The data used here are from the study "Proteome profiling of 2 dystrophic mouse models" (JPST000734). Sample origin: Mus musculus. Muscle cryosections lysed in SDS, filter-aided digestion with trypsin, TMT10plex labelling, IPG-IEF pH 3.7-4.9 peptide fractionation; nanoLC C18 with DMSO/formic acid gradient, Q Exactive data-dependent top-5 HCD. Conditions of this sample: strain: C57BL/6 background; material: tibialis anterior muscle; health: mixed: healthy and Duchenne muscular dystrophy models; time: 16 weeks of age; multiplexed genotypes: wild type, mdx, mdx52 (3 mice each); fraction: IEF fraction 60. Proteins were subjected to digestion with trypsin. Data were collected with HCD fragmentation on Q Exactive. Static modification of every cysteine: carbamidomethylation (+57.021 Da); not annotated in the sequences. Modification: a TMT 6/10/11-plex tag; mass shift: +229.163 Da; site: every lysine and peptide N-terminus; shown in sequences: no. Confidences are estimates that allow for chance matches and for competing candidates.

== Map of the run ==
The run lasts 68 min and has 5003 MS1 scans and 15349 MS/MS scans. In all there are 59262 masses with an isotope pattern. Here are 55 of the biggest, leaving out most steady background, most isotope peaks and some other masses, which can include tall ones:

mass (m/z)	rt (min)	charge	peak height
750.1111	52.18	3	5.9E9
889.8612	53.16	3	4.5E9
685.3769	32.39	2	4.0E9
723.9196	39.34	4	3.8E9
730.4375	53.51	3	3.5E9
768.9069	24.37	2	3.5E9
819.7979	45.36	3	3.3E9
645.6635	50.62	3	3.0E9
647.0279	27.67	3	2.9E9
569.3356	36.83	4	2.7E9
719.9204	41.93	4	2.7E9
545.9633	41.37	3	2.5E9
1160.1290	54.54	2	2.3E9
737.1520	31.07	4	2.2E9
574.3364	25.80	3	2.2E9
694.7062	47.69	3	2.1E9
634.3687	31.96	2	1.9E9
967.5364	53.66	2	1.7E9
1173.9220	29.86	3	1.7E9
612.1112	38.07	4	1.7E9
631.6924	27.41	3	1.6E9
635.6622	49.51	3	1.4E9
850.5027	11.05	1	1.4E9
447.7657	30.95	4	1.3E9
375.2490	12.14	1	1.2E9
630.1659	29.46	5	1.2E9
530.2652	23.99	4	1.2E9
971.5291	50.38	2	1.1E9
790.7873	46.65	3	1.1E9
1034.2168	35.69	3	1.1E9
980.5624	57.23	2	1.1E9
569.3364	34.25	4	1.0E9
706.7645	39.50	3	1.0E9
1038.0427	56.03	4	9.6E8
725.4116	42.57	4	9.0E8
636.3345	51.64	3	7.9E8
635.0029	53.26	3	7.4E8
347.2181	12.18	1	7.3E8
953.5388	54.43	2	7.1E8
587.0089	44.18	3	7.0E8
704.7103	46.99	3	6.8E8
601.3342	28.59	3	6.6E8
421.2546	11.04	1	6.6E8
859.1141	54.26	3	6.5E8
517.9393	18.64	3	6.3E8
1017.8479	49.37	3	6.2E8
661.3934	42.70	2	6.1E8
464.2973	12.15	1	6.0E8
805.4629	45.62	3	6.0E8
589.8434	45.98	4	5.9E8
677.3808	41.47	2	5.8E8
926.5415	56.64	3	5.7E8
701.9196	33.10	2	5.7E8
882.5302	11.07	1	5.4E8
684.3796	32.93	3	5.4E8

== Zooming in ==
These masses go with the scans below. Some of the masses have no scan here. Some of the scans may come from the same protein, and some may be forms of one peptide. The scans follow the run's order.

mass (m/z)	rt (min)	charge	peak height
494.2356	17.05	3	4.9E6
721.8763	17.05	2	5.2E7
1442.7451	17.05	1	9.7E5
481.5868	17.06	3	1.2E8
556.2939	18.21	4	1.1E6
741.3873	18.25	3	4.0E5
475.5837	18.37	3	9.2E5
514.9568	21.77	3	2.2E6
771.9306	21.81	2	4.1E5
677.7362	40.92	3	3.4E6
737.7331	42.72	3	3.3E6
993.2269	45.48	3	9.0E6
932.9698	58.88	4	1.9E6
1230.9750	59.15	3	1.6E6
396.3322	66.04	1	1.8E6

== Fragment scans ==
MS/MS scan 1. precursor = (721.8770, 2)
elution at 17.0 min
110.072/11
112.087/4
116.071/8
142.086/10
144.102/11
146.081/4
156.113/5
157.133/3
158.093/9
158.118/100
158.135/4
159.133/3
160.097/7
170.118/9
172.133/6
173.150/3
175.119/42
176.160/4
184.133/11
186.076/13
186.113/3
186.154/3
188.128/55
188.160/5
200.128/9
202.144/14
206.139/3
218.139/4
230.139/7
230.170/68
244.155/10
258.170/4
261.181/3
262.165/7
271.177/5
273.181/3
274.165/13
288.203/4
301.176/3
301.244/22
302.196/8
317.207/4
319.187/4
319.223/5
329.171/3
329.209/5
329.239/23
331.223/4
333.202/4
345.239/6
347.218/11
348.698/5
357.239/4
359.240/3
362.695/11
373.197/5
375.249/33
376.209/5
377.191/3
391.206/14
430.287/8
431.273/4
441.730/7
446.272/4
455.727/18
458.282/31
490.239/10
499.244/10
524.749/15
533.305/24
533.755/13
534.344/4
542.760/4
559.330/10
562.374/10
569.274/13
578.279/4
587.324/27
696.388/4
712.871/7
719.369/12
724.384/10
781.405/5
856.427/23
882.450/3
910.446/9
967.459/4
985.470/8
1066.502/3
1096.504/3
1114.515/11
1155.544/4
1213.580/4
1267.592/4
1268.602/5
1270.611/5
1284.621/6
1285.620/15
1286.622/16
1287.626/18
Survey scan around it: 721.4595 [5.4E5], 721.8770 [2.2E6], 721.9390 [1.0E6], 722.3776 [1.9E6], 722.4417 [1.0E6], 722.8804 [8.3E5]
Shortlist:
1. VEEHGESSALR [0.99]
Source protein: Obscurin (Obscn, A2AAJ9)
Fragment assignments: Imm-H = 110.072 | Imm-R-NH3 = 112.087 | y1-NH3+ = 158.093 | y1+ = 175.119 | cleaved tag = 230.170 | y2-NH3+ = 271.177 | y2+ = 288.203 | a1+ = 301.244 | b1+ = 329.239 | y3+ = 359.240 | b5++ = 391.206 | a2+ = 430.287 | y4+ = 446.272 | b6++ = 455.727 | b2+ = 458.282 | b7-H2O++ = 490.239 | b7++ = 499.244 | y5+ = 533.305 | b8-H2O++ = 533.755 | b8++ = 542.760 | a3+ = 559.330 | b9-H2O++ = 569.274 | b9++ = 578.279 | b3+ = 587.324 | a4+ = 696.388 | precursor-H2O++ = 712.871 | y7+ = 719.369 | b4+ = 724.384 | b5+ = 781.405 | y8+ = 856.427 | a6+ = 882.450 | b6+ = 910.446 | y9-H2O+ = 967.459 | y9+ = 985.470 | b8-H2O+ = 1066.502 | y10-H2O+ = 1096.504 | y10+ = 1114.515 | b9+ = 1155.544

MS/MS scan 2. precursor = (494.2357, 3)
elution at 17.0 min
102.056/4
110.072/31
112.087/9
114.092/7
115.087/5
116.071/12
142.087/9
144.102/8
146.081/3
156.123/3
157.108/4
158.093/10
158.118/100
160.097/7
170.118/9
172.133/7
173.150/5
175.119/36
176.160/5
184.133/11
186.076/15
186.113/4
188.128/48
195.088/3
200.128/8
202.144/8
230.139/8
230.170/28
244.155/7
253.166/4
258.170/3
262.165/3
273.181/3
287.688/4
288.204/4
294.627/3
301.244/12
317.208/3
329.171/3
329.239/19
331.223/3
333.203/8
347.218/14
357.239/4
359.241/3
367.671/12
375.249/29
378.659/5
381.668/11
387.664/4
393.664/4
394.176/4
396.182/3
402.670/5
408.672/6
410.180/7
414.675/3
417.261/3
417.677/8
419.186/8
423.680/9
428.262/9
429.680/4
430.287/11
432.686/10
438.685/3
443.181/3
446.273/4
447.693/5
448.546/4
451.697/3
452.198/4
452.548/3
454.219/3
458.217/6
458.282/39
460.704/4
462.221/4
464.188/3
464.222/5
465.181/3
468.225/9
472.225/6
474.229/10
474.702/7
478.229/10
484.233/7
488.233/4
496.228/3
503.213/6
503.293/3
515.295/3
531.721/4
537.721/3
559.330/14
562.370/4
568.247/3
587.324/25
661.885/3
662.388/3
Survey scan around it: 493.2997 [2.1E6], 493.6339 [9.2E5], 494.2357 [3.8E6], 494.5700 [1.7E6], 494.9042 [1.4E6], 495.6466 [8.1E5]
Shortlist: no confident match

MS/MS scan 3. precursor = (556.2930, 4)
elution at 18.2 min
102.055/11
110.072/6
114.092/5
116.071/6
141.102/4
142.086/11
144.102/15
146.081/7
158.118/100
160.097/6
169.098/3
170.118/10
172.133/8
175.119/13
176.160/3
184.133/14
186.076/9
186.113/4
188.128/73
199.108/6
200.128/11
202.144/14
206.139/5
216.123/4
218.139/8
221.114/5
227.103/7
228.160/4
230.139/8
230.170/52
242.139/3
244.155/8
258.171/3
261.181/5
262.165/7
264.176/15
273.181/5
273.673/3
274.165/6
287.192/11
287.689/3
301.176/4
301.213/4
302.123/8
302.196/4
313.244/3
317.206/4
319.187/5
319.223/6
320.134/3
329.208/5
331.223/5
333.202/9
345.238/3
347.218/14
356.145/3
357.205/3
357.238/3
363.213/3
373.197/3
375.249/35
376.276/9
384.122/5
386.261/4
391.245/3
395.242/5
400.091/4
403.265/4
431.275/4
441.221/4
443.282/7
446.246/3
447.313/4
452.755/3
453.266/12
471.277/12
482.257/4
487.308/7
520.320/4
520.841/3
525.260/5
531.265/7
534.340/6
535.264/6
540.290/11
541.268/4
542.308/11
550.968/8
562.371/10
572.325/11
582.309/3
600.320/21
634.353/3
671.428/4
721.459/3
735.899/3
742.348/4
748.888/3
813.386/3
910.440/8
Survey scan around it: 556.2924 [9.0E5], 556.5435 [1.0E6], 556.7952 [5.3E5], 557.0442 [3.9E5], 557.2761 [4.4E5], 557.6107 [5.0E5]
Shortlist:
1. GPSEPEEKPASDVHER [0.90]
Source protein: Obscurin (Obscn, A2AAJ9)
Fragment assignments: Imm-E = 102.055 | Imm-H = 110.072 | y1+ = 175.119 | y3++ = 221.114 | cleaved tag = 230.170 | b1+ = 287.192 | y3+ = 441.221 | a3+ = 443.282 | b3-H2O+ = 453.266 | b3+ = 471.277 | y4+ = 540.290 | a4+ = 572.325 | b4-H2O+ = 582.309 | b4+ = 600.320 | y9++ = 634.353 | y6+ = 742.348 | y7+ = 813.386 | y8+ = 910.440

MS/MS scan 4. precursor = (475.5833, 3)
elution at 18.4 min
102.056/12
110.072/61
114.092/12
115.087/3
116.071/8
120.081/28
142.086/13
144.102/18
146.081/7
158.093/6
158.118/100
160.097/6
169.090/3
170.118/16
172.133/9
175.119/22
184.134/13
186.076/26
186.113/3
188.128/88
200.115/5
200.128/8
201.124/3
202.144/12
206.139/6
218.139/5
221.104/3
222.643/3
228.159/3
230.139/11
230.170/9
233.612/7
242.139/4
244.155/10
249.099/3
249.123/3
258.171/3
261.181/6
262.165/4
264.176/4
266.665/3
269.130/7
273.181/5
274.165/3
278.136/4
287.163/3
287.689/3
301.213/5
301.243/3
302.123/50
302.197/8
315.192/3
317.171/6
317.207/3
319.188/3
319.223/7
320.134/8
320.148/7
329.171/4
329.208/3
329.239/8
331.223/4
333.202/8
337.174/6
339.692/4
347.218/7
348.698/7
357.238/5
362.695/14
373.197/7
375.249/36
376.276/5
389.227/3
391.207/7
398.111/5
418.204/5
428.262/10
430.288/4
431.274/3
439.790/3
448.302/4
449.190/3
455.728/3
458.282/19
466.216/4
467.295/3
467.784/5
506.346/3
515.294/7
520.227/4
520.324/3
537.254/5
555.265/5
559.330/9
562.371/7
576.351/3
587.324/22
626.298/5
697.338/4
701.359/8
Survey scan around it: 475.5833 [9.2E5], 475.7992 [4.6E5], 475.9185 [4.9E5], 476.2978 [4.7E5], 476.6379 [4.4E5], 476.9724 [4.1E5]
Against scan 1, the neutral mass is about 18.01 Da lighter. Recurring here: scan 1's b1+, b2+, b3+, b5++, b6++ and y1+. Shifted by that mass: that scan's y4+ to 428.262, y5+ to 515.294, y7+ to 701.359.
Shortlist:
1. VEEHGESS[-18.0106]ALR [0.75]
2. VEEHGES[-18.0106]SALR [0.10]
3. another sequence or form [0.15]
Source protein: Obscurin (Obscn, A2AAJ9)
Fragment assignments for the first candidate: Imm-E = 102.056 | Imm-H = 110.072 | y1-NH3+ = 158.093 | y1+ = 175.119 | cleaved tag = 230.170 | a1+ = 301.243 | b1+ = 329.239 | b4++ = 362.695 | b5++ = 391.207 | y4+ = 428.262 | a2+ = 430.288 | b6++ = 455.728 | b2+ = 458.282 | y5+ = 515.294 | a3+ = 559.330 | b3+ = 587.324 | y7+ = 701.359

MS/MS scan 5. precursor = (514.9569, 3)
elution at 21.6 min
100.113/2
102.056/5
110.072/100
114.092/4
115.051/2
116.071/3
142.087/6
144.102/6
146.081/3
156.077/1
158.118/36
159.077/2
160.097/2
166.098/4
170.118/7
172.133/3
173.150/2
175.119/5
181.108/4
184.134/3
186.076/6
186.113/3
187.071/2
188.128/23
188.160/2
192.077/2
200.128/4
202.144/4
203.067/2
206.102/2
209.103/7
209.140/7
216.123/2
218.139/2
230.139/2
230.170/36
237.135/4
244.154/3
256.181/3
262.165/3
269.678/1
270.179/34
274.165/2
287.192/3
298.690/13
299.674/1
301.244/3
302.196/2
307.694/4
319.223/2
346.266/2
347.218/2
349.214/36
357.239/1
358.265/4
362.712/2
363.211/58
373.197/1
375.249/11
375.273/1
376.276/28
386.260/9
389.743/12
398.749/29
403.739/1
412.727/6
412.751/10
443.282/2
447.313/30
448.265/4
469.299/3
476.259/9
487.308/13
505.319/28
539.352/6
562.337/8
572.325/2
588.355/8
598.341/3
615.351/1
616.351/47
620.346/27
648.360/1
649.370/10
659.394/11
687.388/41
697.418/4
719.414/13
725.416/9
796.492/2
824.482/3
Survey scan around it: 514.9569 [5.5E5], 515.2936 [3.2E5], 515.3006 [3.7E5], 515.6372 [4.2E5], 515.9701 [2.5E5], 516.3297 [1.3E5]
Shortlist:
1. GVTEAHVDQ[+0.9840]K [0.99]
Source protein: Glutamine amidotransferase-like class 1 domain-containing protein 3, mitochondrial (Gatd3, Q9D172)
Fragment assignments: Imm-E = 102.056 | Imm-H = 110.072 | cleaved tag = 230.170 | b1+ = 287.192 | a2+ = 358.265 | y1+ = 376.276 | b2+ = 386.260 | b6++ = 412.727 | b3-H2O+ = 469.299 | b3+ = 487.308 | y2+ = 505.319 | a4+ = 588.355 | b4-H2O+ = 598.341 | b4+ = 616.351 | y3+ = 620.346 | a5+ = 659.394 | b5+ = 687.388 | y4+ = 719.414

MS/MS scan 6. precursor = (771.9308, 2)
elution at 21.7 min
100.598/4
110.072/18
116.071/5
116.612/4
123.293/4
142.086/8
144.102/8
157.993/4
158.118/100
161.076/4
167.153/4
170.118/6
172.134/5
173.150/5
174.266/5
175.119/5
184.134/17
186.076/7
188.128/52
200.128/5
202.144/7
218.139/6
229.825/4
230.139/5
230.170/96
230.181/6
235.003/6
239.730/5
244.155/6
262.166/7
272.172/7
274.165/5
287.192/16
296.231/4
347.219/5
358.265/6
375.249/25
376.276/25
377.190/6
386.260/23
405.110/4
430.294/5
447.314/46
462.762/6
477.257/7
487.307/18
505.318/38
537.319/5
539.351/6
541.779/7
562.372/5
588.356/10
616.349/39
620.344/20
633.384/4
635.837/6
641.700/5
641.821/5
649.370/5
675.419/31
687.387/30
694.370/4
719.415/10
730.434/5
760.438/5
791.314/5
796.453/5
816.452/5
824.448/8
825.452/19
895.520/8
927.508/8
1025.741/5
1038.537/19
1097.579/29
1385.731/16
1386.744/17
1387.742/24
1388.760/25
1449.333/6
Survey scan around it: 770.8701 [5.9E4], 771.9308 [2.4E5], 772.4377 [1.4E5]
Same neutral mass as scan 5, at another charge and at about the same time. Shared peaks include scan 5's b2+, b3+, b4+, b5+, y1+, y2+, y3+ and y4+.
Shortlist:
1. GVTEAHVDQ[+0.9840]K [0.99]
Source protein: Glutamine amidotransferase-like class 1 domain-containing protein 3, mitochondrial (Gatd3, Q9D172)
Fragment assignments: Imm-H = 110.072 | cleaved tag = 230.170 | b1+ = 287.192 | a2+ = 358.265 | y1+ = 376.276 | b2+ = 386.260 | b3+ = 487.307 | y2+ = 505.318 | a4+ = 588.356 | b4+ = 616.349 | y3+ = 620.344 | b5+ = 687.387 | y4+ = 719.415 | a6+ = 796.453 | b6+ = 824.448 | y6+ = 927.508 | b8+ = 1038.537

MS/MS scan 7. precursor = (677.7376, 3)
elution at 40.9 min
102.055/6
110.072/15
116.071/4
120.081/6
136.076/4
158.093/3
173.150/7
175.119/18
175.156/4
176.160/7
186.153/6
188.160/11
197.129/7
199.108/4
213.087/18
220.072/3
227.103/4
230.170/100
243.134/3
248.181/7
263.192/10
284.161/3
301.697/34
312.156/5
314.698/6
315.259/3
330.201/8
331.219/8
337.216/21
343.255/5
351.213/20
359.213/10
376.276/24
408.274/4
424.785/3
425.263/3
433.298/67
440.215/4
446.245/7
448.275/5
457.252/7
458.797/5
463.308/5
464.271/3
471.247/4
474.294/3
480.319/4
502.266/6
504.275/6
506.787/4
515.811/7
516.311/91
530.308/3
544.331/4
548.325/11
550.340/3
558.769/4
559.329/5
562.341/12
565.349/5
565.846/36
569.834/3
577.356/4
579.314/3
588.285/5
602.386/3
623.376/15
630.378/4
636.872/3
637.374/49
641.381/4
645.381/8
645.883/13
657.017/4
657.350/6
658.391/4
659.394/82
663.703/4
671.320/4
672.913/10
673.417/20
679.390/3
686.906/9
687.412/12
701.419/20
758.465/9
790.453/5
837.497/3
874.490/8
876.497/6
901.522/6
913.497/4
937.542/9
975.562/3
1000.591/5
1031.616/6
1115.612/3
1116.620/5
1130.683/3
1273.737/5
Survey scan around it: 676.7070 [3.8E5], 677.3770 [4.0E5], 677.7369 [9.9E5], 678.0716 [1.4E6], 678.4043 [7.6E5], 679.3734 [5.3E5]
Shortlist:
1. ESLKDVE[+14.0157]VPEGK [0.90]
Source protein: Obscurin (Obscn, A2AAJ9)
Fragment assignments: Imm-E = 102.055 | VP internal = 197.129 | PE-CO internal = 199.108 | PE internal = 227.103 | cleaved tag = 230.170 | VE[+14.0157] internal = 243.134 | y4++ = 330.201 | a1+ = 331.219 | b1+ = 359.213 | y1+ = 376.276 | y2+ = 433.298 | b2+ = 446.245 | b4++ = 458.797 | b5++ = 516.311 | y3-H2O+ = 544.331 | b3+ = 559.329 | y3+ = 562.341 | b6++ = 565.846 | b7++ = 637.374 | y4-H2O+ = 641.381 | y4+ = 659.394 | b8++ = 686.906 | b8++ iso1 = 687.412 | y5+ = 758.465 | y6+ = 901.522 | y7+ = 1000.591 | b5+ = 1031.616 | y8+ = 1115.612 | b6+ = 1130.683 | b7+ = 1273.737

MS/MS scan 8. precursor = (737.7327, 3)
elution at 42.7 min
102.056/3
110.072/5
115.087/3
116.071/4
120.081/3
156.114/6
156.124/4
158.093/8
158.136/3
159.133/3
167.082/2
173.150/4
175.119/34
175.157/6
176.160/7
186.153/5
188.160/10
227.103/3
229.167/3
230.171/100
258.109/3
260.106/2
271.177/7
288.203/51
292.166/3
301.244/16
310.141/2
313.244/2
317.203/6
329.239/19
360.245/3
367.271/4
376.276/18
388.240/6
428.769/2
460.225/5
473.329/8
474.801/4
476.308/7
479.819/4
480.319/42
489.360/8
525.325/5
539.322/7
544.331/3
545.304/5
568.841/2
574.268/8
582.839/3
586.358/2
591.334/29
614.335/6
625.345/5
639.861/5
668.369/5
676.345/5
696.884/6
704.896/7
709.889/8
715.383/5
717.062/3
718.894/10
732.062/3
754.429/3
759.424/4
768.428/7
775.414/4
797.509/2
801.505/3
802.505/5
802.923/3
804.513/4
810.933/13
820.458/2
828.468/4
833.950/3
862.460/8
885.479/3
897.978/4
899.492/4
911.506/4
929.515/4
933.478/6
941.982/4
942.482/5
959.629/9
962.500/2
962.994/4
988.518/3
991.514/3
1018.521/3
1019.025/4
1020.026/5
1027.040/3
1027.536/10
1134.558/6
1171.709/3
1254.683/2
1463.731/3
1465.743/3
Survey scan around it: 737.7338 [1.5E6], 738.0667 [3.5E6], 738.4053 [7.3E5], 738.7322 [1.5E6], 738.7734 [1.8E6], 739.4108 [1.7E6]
Shortlist:
1. VFDKESNGTVMGAELR [0.99]
Source protein: Myosin light chain 4 (Myl4, P09541)
Fragment assignments: Imm-E = 102.056 | Imm-F = 120.081 | y1-NH3+ = 158.093 | y1+ = 175.119 | cleaved tag = 230.171 | GAE internal = 258.109 | MGA internal = 260.106 | y2-NH3+ = 271.177 | y2+ = 288.203 | a1+ = 301.244 | b1+ = 329.239 | b4++ = 474.801 | b2+ = 476.308 | b5++ = 539.322 | y5+ = 545.304 | b6++ = 582.839 | b3+ = 591.334 | b7++ = 639.861 | b8++ = 668.369 | y6+ = 676.345 | b9-H2O++ = 709.889 | b9++ = 718.894 | precursor-NH3+++ = 732.062 | b10-H2O++ = 759.424 | b10++ = 768.428 | y7+ = 775.414 | y13++ = 810.933 | b11++ = 833.950 | b12++ = 862.460 | b13++ = 897.978 | y9+ = 933.478 | y15++ = 941.982 | y15++ iso1 = 942.482 | b14++ = 962.500 | b14++ iso1 = 962.994 | y11+ = 1134.558

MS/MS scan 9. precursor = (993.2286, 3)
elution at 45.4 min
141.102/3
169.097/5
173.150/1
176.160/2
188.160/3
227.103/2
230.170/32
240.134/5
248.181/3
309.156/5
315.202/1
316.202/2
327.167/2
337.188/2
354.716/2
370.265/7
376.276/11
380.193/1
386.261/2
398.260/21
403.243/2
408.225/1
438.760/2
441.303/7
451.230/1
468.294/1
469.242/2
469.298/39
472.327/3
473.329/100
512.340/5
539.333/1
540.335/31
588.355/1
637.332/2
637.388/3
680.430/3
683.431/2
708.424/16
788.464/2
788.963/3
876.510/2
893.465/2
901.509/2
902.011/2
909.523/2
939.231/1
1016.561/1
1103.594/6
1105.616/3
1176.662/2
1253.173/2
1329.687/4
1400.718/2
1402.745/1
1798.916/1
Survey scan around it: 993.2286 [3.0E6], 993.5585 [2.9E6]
Shortlist:
1. PAAAPAPAASAAPEPLKDSAFDPK [0.99]
Source protein: Myosin light chain 4 (Myl4, P09541)
Fragment assignments: AP-CO internal = 141.102 | AP internal = 169.097 | PE internal = 227.103 | cleaved tag = 230.170 | AAP internal = 240.134 | PAAS internal = 327.167 | APAP internal = 337.188 | a2+ = 370.265 | y1+ = 376.276 | b2+ = 398.260 | PAPAA internal = 408.225 | a3+ = 441.303 | PAASAA internal = 469.242 | b3+ = 469.298 | y2+ = 473.329 | a4+ = 512.340 | b4+ = 540.335 | y3+ = 588.355 | b5+ = 637.388 | a6+ = 680.430 | PLKD internal = 683.431 | b6+ = 708.424 | y10++ = 788.464 | y10++ iso1 = 788.963 | b8+ = 876.510 | y12++ = 901.509 | y12++ iso1 = 902.011 | PEPLKD internal = 909.523 | b11+ = 1105.616 | b12+ = 1176.662 | b22++ = 1253.173 | b14+ = 1402.745

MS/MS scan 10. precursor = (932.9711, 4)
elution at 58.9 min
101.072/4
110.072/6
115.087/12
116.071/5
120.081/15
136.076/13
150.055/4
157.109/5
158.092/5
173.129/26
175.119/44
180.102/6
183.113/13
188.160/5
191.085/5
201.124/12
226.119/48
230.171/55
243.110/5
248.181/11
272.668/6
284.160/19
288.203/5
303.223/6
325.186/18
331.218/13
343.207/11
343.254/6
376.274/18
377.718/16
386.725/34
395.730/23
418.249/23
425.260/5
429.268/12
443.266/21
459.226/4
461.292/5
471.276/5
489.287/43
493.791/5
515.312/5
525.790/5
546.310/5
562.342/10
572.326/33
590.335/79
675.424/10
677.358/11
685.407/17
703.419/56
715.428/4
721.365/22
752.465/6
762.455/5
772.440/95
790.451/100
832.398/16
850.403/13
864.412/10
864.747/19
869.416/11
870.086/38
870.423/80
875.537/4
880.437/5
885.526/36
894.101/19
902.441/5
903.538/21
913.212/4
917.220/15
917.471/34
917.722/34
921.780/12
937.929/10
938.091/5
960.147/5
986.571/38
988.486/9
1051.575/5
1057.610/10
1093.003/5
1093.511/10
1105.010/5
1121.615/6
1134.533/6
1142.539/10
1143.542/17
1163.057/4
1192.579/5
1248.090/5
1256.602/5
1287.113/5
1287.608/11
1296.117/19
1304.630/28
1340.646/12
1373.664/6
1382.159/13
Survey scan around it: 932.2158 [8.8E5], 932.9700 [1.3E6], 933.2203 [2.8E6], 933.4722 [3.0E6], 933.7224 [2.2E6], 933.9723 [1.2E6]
Shortlist:
1. TSATLSIM[+15.9949]APQVVFQQPLQNLQAEEGSMASLR, carrying a potassium ion in place of a proton (+37.956 Da) at an undetermined site [0.40]
2. another sequence or form [0.60]
Source protein: Obscurin (Obscn, A2AAJ9), if the peptide is right
Fragment assignments: Imm-Q = 101.072 | Imm-F = 120.081 | y1-H2O+ = 157.109 | y1-NH3+ = 158.092 | LS-CO internal = 173.129 | y1+ = 175.119 | LS-H2O internal = 183.113 | LS internal = 201.124 | PQ internal = 226.119 | cleaved tag = 230.171 | QN internal = 243.110 | y2+ = 288.203 | a1+ = 303.223 | PQV internal = 325.186 | b1+ = 331.218 | b2+ = 418.249 | a3+ = 461.292 | b3-H2O+ = 471.276 | b3+ = 489.287 | a4+ = 562.342 | b4-H2O+ = 572.326 | b4+ = 590.335 | a5+ = 675.424 | b5-H2O+ = 685.407 | b5+ = 703.419 | y7+ = 721.365 | a6+ = 762.455 | b6-H2O+ = 772.440 | b6+ = 790.451 | y8-H2O+ = 832.398 | y8+ = 850.403 | a7+ = 875.537 | b7-H2O+ = 885.526 | b7+ = 903.538 | b8-CH4SO+ = 986.571 | b9-CH4SO+ = 1057.610 | y19++ = 1093.003 | y19++ iso1 = 1093.511 | b9+ = 1121.615 | y20++ = 1142.539 | y23-NH3++ = 1296.117 | y23++ = 1304.630

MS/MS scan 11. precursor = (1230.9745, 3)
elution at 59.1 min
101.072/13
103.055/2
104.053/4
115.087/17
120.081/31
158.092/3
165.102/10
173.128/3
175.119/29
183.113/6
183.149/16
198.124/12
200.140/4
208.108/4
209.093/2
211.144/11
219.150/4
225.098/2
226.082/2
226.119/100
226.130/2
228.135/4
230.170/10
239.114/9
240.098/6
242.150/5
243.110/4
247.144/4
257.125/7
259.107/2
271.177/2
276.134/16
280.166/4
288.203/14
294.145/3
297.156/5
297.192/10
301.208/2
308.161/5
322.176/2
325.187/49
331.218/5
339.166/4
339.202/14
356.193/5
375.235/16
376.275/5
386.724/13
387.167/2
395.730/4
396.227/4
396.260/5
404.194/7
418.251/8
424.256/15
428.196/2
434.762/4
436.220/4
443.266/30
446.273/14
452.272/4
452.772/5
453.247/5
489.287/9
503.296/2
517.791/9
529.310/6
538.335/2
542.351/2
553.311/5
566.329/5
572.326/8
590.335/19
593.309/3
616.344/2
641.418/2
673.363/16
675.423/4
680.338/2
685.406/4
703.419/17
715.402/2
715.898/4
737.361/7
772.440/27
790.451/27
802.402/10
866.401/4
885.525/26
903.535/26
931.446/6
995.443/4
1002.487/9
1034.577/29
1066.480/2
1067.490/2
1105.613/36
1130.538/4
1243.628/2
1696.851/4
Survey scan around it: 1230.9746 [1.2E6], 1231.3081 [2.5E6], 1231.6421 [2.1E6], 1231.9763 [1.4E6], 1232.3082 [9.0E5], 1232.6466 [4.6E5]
Shortlist:
1. TSATLSIMAPQVVFQQPLQNLQAEEGSM[+15.9949]ASLR [0.99]
Source protein: Obscurin (Obscn, A2AAJ9)
Fragment assignments: Imm-Q = 101.072 | Imm-M = 104.053 | Imm-F = 120.081 | y1-NH3+ = 158.092 | y1+ = 175.119 | cleaved tag = 230.170 | y2-NH3+ = 271.177 | y2+ = 288.203 | y5++ = 297.156 | PQV internal = 325.187 | b1+ = 331.218 | QPL internal = 339.202 | LQN internal = 356.193 | y3+ = 375.235 | APQV internal = 396.227 | FQQ internal = 404.194 | b2+ = 418.251 | PQVV internal = 424.256 | MAPQ internal = 428.196 | y4+ = 446.273 | PLQN internal = 453.247 | b3+ = 489.287 | y5-CH4SO+ = 529.310 | PLQNL internal = 566.329 | b4-H2O+ = 572.326 | b4+ = 590.335 | y5+ = 593.309 | y6-CH4SO+ = 616.344 | y7-CH4SO+ = 673.363 | a5+ = 675.423 | y6+ = 680.338 | b5-H2O+ = 685.406 | b5+ = 703.419 | y7+ = 737.361 | b6-H2O+ = 772.440 | b6+ = 790.451 | y8-CH4SO+ = 802.402 | y8+ = 866.401 | b7-H2O+ = 885.525 | b7+ = 903.535 | y9-CH4SO+ = 931.446 | y9+ = 995.443 | y10-CH4SO+ = 1002.487 | b8+ = 1034.577 | y10+ = 1066.480 | y10+ iso1 = 1067.490 | b9+ = 1105.613 | y11-CH4SO+ = 1130.538 | y12-CH4SO+ = 1243.628

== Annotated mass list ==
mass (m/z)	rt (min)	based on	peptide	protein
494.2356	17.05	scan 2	no label	-
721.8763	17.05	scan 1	VEEHGESSALR	Obscn
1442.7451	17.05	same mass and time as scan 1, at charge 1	VEEHGESSALR	Obscn
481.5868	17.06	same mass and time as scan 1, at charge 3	VEEHGESSALR	Obscn
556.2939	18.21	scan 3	GPSEPEEKPASDVHER	Obscn
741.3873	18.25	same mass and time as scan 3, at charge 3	GPSEPEEKPASDVHER	Obscn
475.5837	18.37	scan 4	VEEHGESS[-18.0106]ALR (site uncertain)	Obscn
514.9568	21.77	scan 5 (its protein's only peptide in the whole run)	GVTEAHVDQ[+0.9840]K	Gatd3 (rests on one peptide)
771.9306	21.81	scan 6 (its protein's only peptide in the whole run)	GVTEAHVDQ[+0.9840]K	Gatd3 (rests on one peptide)
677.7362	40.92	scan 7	ESLKDVE[+14.0157]VPEGK	Obscn
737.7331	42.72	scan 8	VFDKESNGTVMGAELR	Myl4
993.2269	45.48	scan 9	PAAAPAPAASAAPEPLKDSAFDPK	Myl4
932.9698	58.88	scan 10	TSATLSIM[+15.9949]APQVVFQQPLQNLQAEEGSMASLR plus a potassium ion in place of a proton (+37.956 Da), site not determined (only a guess)	Obscn, if the peptide is right
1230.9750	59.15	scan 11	TSATLSIMAPQVVFQQPLQNLQAEEGSM[+15.9949]ASLR	Obscn
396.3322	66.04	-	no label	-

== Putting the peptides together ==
- Scans 1, 3, 4, 7 and 11: 4 peptides of Obscurin (Obscn, A2AAJ9). These scans cover residues 159-169, 3621-3632, 4824-4855 and 6301-6316 of its 8886 residues. Scan 10 may belong here too.
- Scans 8 and 9: 2 peptides of Myosin light chain 4 (Myl4, P09541). These scans cover residues 15-38 and 137-152 of its 193 residues.